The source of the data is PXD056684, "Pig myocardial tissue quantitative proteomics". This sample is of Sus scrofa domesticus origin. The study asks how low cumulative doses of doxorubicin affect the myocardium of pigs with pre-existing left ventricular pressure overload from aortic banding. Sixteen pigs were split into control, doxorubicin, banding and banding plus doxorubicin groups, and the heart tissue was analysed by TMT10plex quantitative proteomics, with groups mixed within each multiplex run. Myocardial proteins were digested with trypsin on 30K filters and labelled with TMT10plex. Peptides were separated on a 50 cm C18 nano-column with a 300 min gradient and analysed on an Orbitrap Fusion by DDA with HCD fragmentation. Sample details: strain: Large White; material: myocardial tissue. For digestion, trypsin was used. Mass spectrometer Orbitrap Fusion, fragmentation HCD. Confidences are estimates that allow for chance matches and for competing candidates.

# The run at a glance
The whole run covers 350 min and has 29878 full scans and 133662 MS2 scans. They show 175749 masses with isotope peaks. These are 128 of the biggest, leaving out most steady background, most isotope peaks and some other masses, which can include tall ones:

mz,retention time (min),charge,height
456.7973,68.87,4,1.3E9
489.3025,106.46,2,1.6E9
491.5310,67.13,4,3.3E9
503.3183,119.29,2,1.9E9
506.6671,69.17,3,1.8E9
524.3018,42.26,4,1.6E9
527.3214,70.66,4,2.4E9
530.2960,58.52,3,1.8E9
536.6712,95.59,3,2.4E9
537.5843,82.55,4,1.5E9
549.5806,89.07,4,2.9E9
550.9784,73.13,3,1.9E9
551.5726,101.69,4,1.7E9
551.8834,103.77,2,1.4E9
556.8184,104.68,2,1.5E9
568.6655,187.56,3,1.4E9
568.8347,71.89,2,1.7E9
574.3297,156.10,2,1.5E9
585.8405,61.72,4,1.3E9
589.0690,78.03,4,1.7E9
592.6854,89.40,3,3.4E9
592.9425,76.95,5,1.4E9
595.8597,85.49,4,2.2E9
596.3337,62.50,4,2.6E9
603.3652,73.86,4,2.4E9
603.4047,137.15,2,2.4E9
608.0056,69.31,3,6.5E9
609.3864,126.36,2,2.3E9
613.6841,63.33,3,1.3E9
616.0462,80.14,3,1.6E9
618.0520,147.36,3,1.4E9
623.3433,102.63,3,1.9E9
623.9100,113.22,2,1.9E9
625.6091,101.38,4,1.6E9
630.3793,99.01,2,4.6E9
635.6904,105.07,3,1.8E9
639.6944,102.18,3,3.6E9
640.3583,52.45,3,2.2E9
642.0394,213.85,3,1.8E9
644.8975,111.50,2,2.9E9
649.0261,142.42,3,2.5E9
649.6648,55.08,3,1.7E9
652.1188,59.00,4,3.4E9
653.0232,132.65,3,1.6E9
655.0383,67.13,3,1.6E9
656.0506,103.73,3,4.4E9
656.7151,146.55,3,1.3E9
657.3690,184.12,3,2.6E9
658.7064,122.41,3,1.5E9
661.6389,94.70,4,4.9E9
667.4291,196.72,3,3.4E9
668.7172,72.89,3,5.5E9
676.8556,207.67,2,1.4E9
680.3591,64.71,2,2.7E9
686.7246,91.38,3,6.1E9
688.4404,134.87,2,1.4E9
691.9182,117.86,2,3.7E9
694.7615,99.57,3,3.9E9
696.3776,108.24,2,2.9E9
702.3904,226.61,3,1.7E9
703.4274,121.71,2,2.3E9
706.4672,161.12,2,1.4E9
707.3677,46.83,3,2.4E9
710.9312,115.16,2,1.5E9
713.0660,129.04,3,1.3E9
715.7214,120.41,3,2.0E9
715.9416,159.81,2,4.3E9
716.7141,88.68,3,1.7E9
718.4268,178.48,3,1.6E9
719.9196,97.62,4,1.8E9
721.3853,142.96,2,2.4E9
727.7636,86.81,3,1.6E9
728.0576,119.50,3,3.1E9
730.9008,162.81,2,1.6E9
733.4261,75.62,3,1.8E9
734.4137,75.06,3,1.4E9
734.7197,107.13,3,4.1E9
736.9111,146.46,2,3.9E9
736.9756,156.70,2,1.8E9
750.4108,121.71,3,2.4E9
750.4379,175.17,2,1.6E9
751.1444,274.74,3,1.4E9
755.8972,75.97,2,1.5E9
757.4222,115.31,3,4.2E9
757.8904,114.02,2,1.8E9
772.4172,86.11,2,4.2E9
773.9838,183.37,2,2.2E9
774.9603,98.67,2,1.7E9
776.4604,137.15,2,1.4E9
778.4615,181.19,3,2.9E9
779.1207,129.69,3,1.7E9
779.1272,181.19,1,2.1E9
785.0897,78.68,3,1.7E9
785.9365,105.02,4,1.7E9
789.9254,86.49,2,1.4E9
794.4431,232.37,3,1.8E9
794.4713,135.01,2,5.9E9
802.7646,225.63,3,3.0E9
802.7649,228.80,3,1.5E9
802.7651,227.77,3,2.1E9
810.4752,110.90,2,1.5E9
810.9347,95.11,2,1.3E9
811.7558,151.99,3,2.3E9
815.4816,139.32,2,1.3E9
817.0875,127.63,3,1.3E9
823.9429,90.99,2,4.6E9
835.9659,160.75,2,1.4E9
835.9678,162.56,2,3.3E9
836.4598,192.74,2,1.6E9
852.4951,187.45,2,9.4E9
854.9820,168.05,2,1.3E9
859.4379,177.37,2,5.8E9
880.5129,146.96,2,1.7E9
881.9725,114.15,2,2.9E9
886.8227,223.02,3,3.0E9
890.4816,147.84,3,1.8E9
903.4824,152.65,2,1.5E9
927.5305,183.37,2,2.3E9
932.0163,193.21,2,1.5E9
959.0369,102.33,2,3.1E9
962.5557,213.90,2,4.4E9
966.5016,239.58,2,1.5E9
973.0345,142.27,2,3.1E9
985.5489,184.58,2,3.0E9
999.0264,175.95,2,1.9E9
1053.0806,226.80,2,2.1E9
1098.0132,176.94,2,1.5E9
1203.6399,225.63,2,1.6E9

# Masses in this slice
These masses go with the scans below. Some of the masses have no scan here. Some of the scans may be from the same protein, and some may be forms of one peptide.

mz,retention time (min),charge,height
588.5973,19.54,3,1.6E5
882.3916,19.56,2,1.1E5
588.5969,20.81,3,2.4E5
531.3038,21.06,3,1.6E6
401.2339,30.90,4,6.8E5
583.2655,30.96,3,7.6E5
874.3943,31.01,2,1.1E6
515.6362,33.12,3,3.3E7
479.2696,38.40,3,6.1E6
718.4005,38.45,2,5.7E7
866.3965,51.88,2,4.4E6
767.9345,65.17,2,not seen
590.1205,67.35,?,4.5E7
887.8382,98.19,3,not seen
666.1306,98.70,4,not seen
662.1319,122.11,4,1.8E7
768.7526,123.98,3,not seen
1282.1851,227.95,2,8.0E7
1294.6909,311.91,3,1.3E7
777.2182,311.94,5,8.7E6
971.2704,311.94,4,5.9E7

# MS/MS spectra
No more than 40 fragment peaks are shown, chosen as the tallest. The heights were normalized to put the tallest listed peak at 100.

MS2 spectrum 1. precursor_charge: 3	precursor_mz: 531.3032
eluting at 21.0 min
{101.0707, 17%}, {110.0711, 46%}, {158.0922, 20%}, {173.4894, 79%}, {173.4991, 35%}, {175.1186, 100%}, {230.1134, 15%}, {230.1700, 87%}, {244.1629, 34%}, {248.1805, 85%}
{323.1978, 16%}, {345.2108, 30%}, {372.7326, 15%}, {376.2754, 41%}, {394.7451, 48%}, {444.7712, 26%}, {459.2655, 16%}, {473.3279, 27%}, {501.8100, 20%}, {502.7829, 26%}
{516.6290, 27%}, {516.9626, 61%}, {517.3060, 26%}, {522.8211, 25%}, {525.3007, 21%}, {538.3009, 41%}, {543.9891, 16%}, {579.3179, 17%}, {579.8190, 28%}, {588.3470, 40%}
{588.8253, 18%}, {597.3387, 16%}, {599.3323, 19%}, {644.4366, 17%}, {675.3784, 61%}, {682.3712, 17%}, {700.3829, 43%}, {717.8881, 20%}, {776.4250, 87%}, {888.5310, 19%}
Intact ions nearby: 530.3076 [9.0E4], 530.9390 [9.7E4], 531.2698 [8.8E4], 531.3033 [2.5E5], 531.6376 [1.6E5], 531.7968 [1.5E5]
Peak identities: [(175.12, "y1"), (776.43, "y7"), (230.17, "cleaved tag"), (675.38, "y6"), (700.38, "b4-NH3"), (538.30, "b8^2"), (588.35, "y5"), (579.82, "b9-H2O^2"), (502.78, "b7^2"), (517.31, "y4"), (525.30, "p-H2O^3"), (158.09, "y1-NH3"), (599.33, "b3-NH3"), (588.83, "b9^2"), (101.07, "immonium Q"), (459.27, "b6^2")]
Peptide: (tmt)-RETTVTSATQIR [99%]
Source protein: Titin (A0A8D1CN76)

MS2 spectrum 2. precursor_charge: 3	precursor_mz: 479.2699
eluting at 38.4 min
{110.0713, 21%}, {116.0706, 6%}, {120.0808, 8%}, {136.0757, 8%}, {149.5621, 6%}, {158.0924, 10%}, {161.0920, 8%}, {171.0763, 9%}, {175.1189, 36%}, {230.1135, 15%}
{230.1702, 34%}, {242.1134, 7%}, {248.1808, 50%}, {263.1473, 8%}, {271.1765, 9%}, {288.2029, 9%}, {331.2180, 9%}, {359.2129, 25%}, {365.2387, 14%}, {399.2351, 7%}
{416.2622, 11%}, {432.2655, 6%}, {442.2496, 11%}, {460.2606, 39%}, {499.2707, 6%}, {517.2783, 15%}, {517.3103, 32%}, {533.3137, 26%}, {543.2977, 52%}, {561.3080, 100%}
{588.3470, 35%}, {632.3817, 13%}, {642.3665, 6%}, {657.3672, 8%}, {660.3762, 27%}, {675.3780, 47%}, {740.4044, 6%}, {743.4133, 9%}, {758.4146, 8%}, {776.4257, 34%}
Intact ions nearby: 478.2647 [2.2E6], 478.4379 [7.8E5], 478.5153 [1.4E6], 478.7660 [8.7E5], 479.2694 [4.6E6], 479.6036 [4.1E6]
Relative to scan 1, this peptide measures about 156.10 Da lighter. Recurring here: scan 1's y1, y4, y5, y6 and y7.
Peak identities: [(561.31, "b3"), (543.30, "b3-H2O"), (675.38, "y6"), (460.26, "b2"), (175.12, "y1"), (588.35, "y5"), (230.17, "cleaved tag"), (776.43, "y7"), (517.31, "y4"), (660.38, "b4"), (533.31, "a3"), (359.21, "b1"), (230.11, "int TQ"), (632.38, "a4"), (416.26, "y3"), (442.25, "b2-H2O"), (158.09, "y1-NH3"), (271.18, "y2-NH3"), (288.20, "y2"), (331.22, "a1"), (743.41, "b5-H2O"), (657.37, "y6-H2O"), (758.41, "y7-H2O"), (399.24, "y3-NH3"), (642.37, "b4-H2O"), (432.27, "a2")]
Peptide: (tmt)-ETTVTSATQIR [99%]
Source protein: Titin (A0A8D1CN76)

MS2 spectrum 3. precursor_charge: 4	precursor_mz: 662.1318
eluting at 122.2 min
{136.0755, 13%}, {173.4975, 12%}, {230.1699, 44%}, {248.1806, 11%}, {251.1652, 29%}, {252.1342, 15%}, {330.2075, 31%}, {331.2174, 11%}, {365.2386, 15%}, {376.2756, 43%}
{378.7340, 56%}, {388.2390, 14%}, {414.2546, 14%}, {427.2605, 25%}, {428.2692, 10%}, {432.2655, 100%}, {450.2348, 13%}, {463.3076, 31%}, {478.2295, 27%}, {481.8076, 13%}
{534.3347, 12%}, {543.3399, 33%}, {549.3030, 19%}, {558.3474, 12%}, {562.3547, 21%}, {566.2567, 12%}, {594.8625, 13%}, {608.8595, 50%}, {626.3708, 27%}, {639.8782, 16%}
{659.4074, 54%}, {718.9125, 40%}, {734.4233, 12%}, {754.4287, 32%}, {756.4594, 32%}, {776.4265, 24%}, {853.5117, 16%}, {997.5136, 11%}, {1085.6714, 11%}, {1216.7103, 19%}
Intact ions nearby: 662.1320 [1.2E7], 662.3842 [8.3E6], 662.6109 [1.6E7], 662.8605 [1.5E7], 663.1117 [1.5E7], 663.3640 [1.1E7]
Peak identities: [(378.73, "y4^2"), (659.41, "y3"), (608.86, "b7^2"), (230.17, "cleaved tag"), (376.28, "y1"), (543.34, "b6^2"), (756.46, "y4"), (330.21, "y3^2"), (478.23, "int PPGPE"), (427.26, "y5^2"), (562.35, "y2"), (1216.71, "b7"), (853.51, "y5"), (252.13, "int PPG"), (734.42, "b10^2"), (534.33, "b6-H2O^2"), (1085.67, "b6")]
Peptide: (tmt)-K(tmt)AQTPTMPPGPEVPPPWK(tmt) [90%]
Source protein: Titin (A0A8D1CN76)

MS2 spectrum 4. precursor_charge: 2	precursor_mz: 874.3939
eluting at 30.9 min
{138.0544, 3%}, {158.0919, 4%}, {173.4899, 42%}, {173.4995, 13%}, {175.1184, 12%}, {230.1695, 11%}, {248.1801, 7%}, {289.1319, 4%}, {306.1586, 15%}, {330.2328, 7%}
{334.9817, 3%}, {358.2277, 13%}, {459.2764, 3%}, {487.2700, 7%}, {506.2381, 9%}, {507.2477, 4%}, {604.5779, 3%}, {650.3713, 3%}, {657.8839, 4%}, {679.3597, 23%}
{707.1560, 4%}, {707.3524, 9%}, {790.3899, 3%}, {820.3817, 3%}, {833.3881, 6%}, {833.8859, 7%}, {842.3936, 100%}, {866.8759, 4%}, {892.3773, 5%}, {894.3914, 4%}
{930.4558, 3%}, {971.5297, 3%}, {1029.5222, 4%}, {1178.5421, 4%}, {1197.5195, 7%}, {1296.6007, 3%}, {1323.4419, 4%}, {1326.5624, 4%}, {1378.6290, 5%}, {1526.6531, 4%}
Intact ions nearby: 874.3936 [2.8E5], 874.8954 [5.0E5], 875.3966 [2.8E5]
Peak identities: [(842.39, "p-CH4SO^2"), (679.36, "a4"), (306.16, "y2"), (358.23, "b1"), (175.12, "y1"), (230.17, "cleaved tag"), (506.24, "y4"), (707.35, "b4"), (1197.52, "y11-CH4SO"), (487.27, "b2"), (330.23, "a1"), (1378.63, "b11-CH4SO"), (1178.54, "b9-CH4SO"), (158.09, "y1-NH3"), (289.13, "y2-NH3"), (894.39, "y8"), (1326.56, "y12-CH4SO"), (459.28, "a2"), (790.39, "b5-CH4SO")]
Peptide: (tmt)-QEGYM(ox)ASTEAEMR [99%]
Source protein: Titin (A0A8D1CN76)

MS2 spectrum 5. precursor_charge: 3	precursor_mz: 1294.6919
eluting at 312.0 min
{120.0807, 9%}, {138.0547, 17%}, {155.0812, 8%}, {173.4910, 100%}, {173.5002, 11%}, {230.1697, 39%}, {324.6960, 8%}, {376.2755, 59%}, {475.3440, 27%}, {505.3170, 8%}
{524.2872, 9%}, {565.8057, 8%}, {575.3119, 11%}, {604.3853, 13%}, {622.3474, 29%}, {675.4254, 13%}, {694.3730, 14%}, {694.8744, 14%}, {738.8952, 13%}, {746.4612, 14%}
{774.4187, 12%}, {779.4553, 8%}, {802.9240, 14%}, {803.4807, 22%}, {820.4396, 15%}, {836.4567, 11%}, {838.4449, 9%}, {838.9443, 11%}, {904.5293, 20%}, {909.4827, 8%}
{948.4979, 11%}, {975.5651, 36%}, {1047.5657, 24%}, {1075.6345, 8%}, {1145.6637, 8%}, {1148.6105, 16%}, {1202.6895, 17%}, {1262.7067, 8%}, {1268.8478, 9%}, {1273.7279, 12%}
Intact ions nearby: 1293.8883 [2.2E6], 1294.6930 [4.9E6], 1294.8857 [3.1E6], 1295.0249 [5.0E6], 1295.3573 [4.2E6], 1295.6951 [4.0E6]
Peak identities: [(376.28, "y1"), (230.17, "cleaved tag"), (975.57, "y8"), (475.34, "y2"), (1047.57, "b7"), (803.48, "y6"), (904.53, "y7"), (1202.69, "y11"), (1148.61, "b8"), (820.44, "b5"), (746.46, "y5"), (675.43, "y4"), (604.39, "y3"), (1273.73, "y12"), (948.50, "b6"), (120.08, "immonium F"), (1145.66, "y10")]
Peptide: (tmt)-YGIQEQVTISGAAGAAASVSASAAFAAGAVATGAAEVK(tmt) [90%]
Source protein: Titin (A0A8D1CN76)

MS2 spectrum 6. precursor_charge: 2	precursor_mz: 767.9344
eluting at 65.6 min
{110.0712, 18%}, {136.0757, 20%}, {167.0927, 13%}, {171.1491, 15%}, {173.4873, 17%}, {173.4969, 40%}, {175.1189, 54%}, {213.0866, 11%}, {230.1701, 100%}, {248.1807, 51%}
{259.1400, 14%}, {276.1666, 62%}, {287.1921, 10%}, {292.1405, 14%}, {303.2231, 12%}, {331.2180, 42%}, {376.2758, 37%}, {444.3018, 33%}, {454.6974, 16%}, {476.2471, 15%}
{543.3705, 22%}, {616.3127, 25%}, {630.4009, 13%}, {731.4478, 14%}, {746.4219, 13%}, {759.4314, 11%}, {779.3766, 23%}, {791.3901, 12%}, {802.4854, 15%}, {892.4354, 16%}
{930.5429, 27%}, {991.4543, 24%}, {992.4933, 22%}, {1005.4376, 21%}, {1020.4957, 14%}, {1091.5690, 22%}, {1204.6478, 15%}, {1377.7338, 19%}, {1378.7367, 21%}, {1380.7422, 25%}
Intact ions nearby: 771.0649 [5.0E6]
Peak identities: [(230.17, "cleaved tag"), (276.17, "y2"), (175.12, "y1"), (331.22, "b1"), (444.30, "b2"), (930.54, "b7"), (543.37, "b3"), (992.49, "y9"), (1091.57, "y10"), (1204.65, "y11"), (802.49, "b6"), (259.14, "y2-NH3"), (731.45, "b5"), (630.40, "b4"), (303.22, "a1")]
Peptide: (tmt)-TIVSTAQISETR [99%]
Source protein: Titin (A0A8D1CN76)

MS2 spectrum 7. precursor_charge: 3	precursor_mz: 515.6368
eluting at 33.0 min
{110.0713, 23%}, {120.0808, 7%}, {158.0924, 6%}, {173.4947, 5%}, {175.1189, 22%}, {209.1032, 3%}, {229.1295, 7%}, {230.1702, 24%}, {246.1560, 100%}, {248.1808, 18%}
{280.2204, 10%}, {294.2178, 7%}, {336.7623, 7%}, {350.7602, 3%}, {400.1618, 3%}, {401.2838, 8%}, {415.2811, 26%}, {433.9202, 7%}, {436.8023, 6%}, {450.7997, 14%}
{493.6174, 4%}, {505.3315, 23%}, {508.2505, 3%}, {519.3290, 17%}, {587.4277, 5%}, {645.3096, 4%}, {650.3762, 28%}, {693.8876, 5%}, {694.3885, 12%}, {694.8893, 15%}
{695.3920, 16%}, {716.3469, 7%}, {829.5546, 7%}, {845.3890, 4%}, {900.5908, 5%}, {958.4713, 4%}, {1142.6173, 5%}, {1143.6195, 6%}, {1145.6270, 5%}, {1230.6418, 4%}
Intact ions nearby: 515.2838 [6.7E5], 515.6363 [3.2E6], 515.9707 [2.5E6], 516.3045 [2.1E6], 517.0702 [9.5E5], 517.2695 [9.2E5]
Peak identities: [(246.16, "y2"), (650.38, "b7^2"), (415.28, "b3^2"), (230.17, "cleaved tag"), (110.07, "immonium H"), (175.12, "y1"), (519.33, "b5^2"), (450.80, "b4^2"), (229.13, "y2-NH3"), (716.35, "y6"), (294.22, "b1^2"), (829.55, "b3"), (120.08, "immonium F"), (158.09, "y1-NH3"), (900.59, "b4"), (587.43, "b1"), (845.39, "y7"), (958.47, "y8"), (645.31, "y5"), (508.25, "y4"), (400.16, "int HFD"), (209.10, "int AH"), (350.76, "b2^2")]
Peptide: (tmt)-K(tmt)IEAHFDAR [99%]
Source protein: Titin (A0A8D1CN76)

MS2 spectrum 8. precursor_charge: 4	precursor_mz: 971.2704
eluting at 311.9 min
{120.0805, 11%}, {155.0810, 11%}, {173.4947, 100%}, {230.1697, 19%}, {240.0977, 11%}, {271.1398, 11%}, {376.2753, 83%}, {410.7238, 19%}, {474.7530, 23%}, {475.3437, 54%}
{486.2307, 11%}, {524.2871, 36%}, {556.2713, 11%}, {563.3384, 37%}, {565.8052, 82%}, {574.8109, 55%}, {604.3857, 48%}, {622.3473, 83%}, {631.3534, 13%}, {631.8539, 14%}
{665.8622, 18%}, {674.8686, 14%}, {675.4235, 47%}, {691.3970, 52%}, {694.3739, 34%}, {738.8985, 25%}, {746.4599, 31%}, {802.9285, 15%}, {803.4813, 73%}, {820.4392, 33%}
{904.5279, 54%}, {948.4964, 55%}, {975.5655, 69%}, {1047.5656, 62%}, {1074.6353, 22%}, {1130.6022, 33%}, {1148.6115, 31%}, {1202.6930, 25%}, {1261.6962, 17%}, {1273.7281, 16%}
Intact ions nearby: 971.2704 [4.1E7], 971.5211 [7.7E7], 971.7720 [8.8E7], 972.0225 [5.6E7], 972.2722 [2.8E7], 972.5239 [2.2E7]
Same neutral mass as scan 5, at another charge and at about the same time. The peaks in common include that scan's y3, y4, y5, y6, y7, y8, y11 and y12.
Peak identities: [(376.28, "y1"), (803.48, "y6"), (975.57, "y8"), (1047.57, "b7"), (948.50, "b6"), (904.53, "y7"), (475.34, "y2"), (691.40, "b4"), (604.39, "y3"), (675.42, "y4"), (563.34, "b3"), (1130.60, "b8-H2O"), (820.44, "b5"), (746.46, "y5"), (1148.61, "b8"), (1202.69, "y11"), (1074.64, "y9"), (230.17, "cleaved tag"), (1261.70, "b9"), (1273.73, "y12"), (120.08, "immonium F"), (271.14, "int AAGA")]
Peptide: (tmt)-YGIQEQVTISGAAGAAASVSASAAFAAGAVATGAAEVK(tmt) [90%]
Source protein: Titin (A0A8D1CN76)

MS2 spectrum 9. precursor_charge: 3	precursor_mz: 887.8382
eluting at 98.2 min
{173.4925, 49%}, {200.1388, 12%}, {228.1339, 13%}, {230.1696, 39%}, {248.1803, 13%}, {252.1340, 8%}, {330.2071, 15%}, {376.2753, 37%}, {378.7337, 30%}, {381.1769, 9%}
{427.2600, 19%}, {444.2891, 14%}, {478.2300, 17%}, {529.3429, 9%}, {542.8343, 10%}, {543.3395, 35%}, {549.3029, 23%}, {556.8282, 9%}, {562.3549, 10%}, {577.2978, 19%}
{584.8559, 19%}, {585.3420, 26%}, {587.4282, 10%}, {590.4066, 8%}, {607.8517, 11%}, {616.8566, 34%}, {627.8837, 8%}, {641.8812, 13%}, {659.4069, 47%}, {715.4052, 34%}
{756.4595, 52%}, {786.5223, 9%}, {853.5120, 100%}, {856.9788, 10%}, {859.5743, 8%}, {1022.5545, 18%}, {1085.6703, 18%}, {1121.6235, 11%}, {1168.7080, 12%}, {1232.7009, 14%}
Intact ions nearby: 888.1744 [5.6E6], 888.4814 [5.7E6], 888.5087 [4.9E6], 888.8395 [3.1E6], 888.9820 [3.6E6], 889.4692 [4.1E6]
Relative to scan 3, this peptide measures about 15.99 Da heavier. Shared peaks include that scan's y1, y2, y3, y3^2, y4, y4^2, y5 and y5^2. Shifted by that mass, divided by the ion's charge: that scan's b7 to 1232.70, b7^2 to 616.86.
Peak identities: [(853.51, "y5"), (756.46, "y4"), (659.41, "y3"), (230.17, "cleaved tag"), (376.28, "y1"), (543.34, "b6^2"), (616.86, "b7^2"), (715.41, "y11^2"), (378.73, "y4^2"), (577.30, "int PPGPEV"), (427.26, "y5^2"), (1085.67, "b6"), (478.23, "int PPGPE"), (330.21, "y3^2"), (1232.70, "b7"), (444.29, "b4^2"), (1168.71, "b7-CH4SO"), (607.85, "b7-H2O^2"), (562.35, "y2"), (587.43, "b1"), (786.52, "b3"), (381.18, "int PGPE"), (252.13, "int PPG")]
Peptide: (tmt)-K(tmt)AQTPTM(ox)PPGPEVPPPWK(tmt) [99%]
Source protein: Titin (A0A8D1CN76)

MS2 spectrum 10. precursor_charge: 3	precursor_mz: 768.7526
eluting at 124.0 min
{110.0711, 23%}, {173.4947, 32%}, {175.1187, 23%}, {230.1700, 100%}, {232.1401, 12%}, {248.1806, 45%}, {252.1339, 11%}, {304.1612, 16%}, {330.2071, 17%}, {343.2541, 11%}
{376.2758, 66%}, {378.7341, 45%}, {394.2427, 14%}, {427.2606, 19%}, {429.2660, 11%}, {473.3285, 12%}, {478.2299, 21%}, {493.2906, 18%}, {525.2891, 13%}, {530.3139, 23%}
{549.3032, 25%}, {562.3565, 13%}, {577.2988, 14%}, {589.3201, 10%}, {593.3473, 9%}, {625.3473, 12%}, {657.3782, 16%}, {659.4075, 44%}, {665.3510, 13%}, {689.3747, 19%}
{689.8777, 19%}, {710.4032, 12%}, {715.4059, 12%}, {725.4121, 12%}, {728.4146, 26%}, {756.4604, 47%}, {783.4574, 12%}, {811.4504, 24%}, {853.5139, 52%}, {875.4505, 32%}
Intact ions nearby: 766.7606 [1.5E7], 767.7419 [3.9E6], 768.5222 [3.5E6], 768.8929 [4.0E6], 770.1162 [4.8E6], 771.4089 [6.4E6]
Relative to scan 9, the neutral mass is about 357.26 Da lighter. Recurring here: that scan's y2, y3, y3^2, y4, y4^2, y5, y5^2 and y11^2. Shifted by that mass: that scan's b3 to 429.27 (b2 here), b6 to 728.41 (b5 here), b7 to 875.45 (b6 here).
Peak identities: [(230.17, "cleaved tag"), (376.28, "y1"), (853.51, "y5"), (756.46, "y4"), (378.73, "y4^2"), (659.41, "y3"), (875.45, "b6"), (728.41, "b5"), (811.45, "b6-CH4SO"), (530.31, "b3"), (478.23, "int PPGPE"), (427.26, "y5^2"), (330.21, "y3^2"), (577.30, "int PPGPEV"), (562.36, "y2"), (710.40, "b5-H2O"), (715.41, "y11^2"), (252.13, "int PPG"), (429.27, "b2")]
Peptide: (tmt)-AQTPTM(ox)PPGPEVPPPWK(tmt) [99%]
Source protein: Titin (A0A8D1CN76)

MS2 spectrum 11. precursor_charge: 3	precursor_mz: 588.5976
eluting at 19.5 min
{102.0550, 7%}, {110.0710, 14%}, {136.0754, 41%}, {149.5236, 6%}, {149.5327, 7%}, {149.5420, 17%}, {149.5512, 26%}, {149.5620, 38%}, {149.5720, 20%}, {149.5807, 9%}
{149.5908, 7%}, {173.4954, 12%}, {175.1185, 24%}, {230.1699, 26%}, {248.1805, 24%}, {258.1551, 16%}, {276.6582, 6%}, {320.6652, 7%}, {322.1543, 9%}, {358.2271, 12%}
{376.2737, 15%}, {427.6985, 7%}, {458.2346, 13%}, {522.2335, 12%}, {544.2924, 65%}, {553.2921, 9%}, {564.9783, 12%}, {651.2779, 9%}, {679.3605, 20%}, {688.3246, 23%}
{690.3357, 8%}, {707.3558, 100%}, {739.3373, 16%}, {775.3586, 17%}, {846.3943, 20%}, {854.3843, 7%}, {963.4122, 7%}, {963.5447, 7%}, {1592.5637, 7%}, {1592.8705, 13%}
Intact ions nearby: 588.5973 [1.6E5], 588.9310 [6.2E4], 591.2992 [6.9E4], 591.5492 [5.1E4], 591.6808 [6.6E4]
Relative to scan 4, this peptide measures about 16.00 Da heavier. Recurring here: that scan's b1, b4 and y1. Shifted by that mass: scan 4's y2 to 322.15, y4 to 522.23.
Peak identities: [(707.36, "b4"), (544.29, "b3"), (136.08, "immonium Y"), (230.17, "cleaved tag"), (175.12, "y1"), (688.32, "y6-CH4SO"), (846.39, "y8-CH4SO"), (679.36, "a4"), (775.36, "y7-CH4SO"), (258.16, "y2-CH4SO"), (458.23, "y4-CH4SO"), (522.23, "y4"), (358.23, "b1"), (651.28, "y5"), (322.15, "y2"), (690.34, "b4-NH3"), (854.38, "b5"), (102.06, "immonium E")]
Peptide: (tmt)-QEGYM(ox)ASTEAEM(ox)R [99%]
Source protein: Titin (A0A8D1CN76)

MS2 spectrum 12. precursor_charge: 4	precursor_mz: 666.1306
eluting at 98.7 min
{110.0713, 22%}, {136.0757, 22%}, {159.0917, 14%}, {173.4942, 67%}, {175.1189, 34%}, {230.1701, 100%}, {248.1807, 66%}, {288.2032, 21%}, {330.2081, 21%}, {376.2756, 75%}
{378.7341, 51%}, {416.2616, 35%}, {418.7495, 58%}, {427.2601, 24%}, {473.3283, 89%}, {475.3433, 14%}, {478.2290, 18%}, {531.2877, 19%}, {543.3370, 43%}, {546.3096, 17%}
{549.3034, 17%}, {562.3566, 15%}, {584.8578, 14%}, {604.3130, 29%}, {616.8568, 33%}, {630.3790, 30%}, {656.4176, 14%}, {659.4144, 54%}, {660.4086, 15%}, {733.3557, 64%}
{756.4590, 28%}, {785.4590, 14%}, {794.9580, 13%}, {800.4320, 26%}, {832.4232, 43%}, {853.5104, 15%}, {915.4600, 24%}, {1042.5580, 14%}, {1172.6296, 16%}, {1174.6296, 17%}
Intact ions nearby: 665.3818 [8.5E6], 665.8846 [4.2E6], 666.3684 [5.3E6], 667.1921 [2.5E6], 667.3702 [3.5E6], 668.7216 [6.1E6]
The same neutral mass as scan 9, in a different charge state. The peaks in common include that scan's y1, y2, y3, y3^2, y4, y4^2, y5 and y5^2.
Peak identities: [(230.17, "cleaved tag"), (376.28, "y1"), (418.75, "y5-NH3^2"), (659.41, "y3"), (378.73, "y4^2"), (543.34, "b6^2"), (616.86, "b7^2"), (756.46, "y4"), (427.26, "y5^2"), (330.21, "y3^2"), (478.23, "int PPGPE"), (562.36, "y2"), (853.51, "y5"), (159.09, "immonium W")]
Peptide: (tmt)-K(tmt)AQTPTM(ox)PPGPEVPPPWK(tmt) [90%]
Source protein: Titin (A0A8D1CN76)

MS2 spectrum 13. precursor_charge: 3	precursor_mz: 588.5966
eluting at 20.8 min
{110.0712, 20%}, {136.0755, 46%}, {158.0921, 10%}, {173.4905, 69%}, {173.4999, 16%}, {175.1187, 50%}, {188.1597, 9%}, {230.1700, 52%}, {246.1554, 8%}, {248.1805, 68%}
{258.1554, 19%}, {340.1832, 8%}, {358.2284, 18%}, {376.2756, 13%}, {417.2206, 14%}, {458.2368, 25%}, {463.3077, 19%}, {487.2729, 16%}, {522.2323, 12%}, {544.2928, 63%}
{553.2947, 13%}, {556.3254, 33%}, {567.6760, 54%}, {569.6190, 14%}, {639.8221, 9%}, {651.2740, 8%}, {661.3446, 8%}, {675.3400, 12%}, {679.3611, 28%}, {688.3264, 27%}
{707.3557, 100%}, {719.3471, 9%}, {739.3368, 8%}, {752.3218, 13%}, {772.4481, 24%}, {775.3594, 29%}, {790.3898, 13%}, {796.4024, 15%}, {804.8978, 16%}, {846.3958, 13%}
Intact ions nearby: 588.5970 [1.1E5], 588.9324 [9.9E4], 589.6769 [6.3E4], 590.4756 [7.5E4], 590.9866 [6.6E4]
Same precursor as scan 11. Shared peaks include scan 11's b1, b3, b4, y1, y4 and y5.
Peak identities: [(707.36, "b4"), (544.29, "b3"), (230.17, "cleaved tag"), (175.12, "y1"), (136.08, "immonium Y"), (775.36, "y7-CH4SO"), (679.36, "a4"), (688.33, "y6-CH4SO"), (458.24, "y4-CH4SO"), (258.16, "y2-CH4SO"), (358.23, "b1"), (487.27, "b2"), (846.40, "y8-CH4SO"), (752.32, "y6"), (790.39, "b5-CH4SO"), (522.23, "y4"), (158.09, "y1-NH3"), (651.27, "y5")]
Peptide: (tmt)-QEGYM(ox)ASTEAEM(ox)R [99%]
Source protein: Titin (A0A8D1CN76)

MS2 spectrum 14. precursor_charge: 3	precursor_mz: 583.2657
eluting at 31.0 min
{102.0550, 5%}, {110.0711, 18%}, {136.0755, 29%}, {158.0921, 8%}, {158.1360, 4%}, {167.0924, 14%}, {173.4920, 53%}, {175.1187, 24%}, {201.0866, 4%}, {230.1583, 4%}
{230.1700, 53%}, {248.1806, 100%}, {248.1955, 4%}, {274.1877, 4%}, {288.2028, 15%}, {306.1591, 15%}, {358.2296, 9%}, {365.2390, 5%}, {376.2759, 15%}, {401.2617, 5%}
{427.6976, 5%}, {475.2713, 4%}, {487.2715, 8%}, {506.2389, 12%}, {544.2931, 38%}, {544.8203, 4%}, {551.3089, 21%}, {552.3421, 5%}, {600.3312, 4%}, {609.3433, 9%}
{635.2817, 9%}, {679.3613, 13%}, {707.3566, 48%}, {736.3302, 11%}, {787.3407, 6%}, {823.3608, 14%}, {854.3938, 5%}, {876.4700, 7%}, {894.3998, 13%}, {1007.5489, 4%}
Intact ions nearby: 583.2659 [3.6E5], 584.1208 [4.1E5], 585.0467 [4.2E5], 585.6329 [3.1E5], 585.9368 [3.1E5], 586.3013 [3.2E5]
Same neutral mass as scan 4, in a different charge state and at about the same time. Recurring here: that scan's b1, b2, b4, y1, y2, y4 and y8.
Peak identities: [(230.17, "cleaved tag"), (707.36, "b4"), (544.29, "b3"), (136.08, "immonium Y"), (175.12, "y1"), (306.16, "y2"), (823.36, "y7"), (894.40, "y8"), (679.36, "a4"), (506.24, "y4"), (736.33, "y6"), (358.23, "b1"), (635.28, "y5"), (487.27, "b2"), (158.09, "y1-NH3"), (102.06, "immonium E"), (854.39, "b5")]
Peptide: (tmt)-QEGYM(ox)ASTEAEMR [99%]
Source protein: Titin (A0A8D1CN76)

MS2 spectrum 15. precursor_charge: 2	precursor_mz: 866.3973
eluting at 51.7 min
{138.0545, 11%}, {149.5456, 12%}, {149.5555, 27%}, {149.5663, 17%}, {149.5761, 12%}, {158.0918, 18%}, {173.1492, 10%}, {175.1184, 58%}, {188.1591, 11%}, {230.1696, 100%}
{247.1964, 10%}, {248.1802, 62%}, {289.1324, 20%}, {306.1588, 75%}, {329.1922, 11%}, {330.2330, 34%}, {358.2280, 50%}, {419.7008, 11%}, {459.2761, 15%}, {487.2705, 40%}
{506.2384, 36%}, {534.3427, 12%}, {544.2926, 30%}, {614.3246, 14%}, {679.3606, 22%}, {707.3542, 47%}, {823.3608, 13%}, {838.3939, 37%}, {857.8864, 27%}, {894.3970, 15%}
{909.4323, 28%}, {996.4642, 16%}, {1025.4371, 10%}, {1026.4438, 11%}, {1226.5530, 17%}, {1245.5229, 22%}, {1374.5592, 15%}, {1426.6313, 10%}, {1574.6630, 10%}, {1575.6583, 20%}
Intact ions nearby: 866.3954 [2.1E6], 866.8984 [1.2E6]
Compared with scan 4, the neutral mass is about 15.99 Da lighter. Recurring here: scan 4's b1, b2, b4, y1, y2, y4 and y8.
Peak identities: [(230.17, "cleaved tag"), (306.16, "y2"), (175.12, "y1"), (358.23, "b1"), (707.35, "b4"), (487.27, "b2"), (838.39, "b5"), (506.24, "y4"), (330.23, "a1"), (544.29, "b3"), (909.43, "b6"), (857.89, "p-NH3^2"), (679.36, "a4"), (1245.52, "y11"), (289.13, "y2-NH3"), (158.09, "y1-NH3"), (1226.55, "b9"), (996.46, "b7"), (894.40, "y8"), (459.28, "a2"), (1374.56, "y12"), (823.36, "y7"), (1026.44, "y9+i"), (1426.63, "b11"), (1025.44, "y9")]
Peptide: (tmt)-QEGYMASTEAEMR [99%]
Source protein: Titin (A0A8D1CN76)

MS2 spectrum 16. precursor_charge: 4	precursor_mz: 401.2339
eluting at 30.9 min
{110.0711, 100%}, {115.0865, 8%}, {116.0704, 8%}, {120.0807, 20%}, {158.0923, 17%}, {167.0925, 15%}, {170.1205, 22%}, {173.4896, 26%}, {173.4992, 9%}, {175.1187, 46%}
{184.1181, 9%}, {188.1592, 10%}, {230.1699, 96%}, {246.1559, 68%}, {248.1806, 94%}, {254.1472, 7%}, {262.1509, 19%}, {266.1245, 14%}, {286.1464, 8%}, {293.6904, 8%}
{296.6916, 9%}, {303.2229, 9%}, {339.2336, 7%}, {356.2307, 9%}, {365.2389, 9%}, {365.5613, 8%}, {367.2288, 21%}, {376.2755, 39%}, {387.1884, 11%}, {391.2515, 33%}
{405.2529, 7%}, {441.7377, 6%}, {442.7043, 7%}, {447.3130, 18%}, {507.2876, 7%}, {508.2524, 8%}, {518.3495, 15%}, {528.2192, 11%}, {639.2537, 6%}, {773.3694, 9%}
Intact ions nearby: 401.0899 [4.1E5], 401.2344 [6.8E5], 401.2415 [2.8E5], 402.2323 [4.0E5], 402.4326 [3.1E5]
Against scan 7, the neutral mass is about 57.02 Da heavier. The peaks in common include scan 7's y1, y2 and y4. Moved by the same mass: that scan's y6 to 773.37.
Peak identities: [(110.07, "immonium H"), (230.17, "cleaved tag"), (246.16, "y2"), (175.12, "y1"), (120.08, "immonium F"), (158.09, "y1-NH3"), (528.22, "int AH(cam)FD"), (387.19, "y6^2"), (773.37, "y6"), (508.25, "y4"), (365.56, "b5^3"), (442.70, "y7-H2O^2")]
Peptide: (tmt)-K(tmt)IEAH(cam)FDAR [55%]
Source protein: Titin (A0A8D1CN76), if the peptide is right

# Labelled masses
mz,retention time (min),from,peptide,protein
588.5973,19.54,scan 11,(tmt)-QEGYM(ox)ASTEAEM(ox)R,Titin (A0A8D1CN76)
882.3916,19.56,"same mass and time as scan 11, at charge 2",(tmt)-QEGYM(ox)ASTEAEM(ox)R,Titin (A0A8D1CN76)
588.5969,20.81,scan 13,(tmt)-QEGYM(ox)ASTEAEM(ox)R,Titin (A0A8D1CN76)
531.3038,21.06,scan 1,(tmt)-RETTVTSATQIR,Titin (A0A8D1CN76)
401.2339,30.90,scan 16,(tmt)-K(tmt)IEAH(cam)FDAR (uncertain),"Titin (A0A8D1CN76), if the peptide is right"
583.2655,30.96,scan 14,(tmt)-QEGYM(ox)ASTEAEMR,Titin (A0A8D1CN76)
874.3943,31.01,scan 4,(tmt)-QEGYM(ox)ASTEAEMR,Titin (A0A8D1CN76)
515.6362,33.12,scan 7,(tmt)-K(tmt)IEAHFDAR,Titin (A0A8D1CN76)
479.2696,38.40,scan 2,(tmt)-ETTVTSATQIR,Titin (A0A8D1CN76)
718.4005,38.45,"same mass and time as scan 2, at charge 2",(tmt)-ETTVTSATQIR,Titin (A0A8D1CN76)
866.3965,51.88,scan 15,(tmt)-QEGYMASTEAEMR,Titin (A0A8D1CN76)
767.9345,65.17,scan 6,(tmt)-TIVSTAQISETR,Titin (A0A8D1CN76)
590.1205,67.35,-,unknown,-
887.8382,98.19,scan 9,(tmt)-K(tmt)AQTPTM(ox)PPGPEVPPPWK(tmt),Titin (A0A8D1CN76)
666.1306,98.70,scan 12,(tmt)-K(tmt)AQTPTM(ox)PPGPEVPPPWK(tmt),Titin (A0A8D1CN76)
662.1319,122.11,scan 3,(tmt)-K(tmt)AQTPTMPPGPEVPPPWK(tmt),Titin (A0A8D1CN76)
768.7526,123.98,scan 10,(tmt)-AQTPTM(ox)PPGPEVPPPWK(tmt),Titin (A0A8D1CN76)
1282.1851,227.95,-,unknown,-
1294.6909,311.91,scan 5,(tmt)-YGIQEQVTISGAAGAAASVSASAAFAAGAVATGAAEVK(tmt),Titin (A0A8D1CN76)
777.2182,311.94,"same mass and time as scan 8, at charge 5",(tmt)-YGIQEQVTISGAAGAAASVSASAAFAAGAVATGAAEVK(tmt),Titin (A0A8D1CN76)
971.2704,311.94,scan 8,(tmt)-YGIQEQVTISGAAGAAASVSASAAFAAGAVATGAAEVK(tmt),Titin (A0A8D1CN76)

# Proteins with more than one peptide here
- Scans 1, 2, 3, 4, 5, 6, 7, 8, 9, 10, 11, 12, 13, 14 and 15: 8 peptides of Titin (A0A8D1CN76). These scans cover residues 206-217, 224-232, 318-359 and 368-405 of its 27023 residues. Scan 16 may belong here too.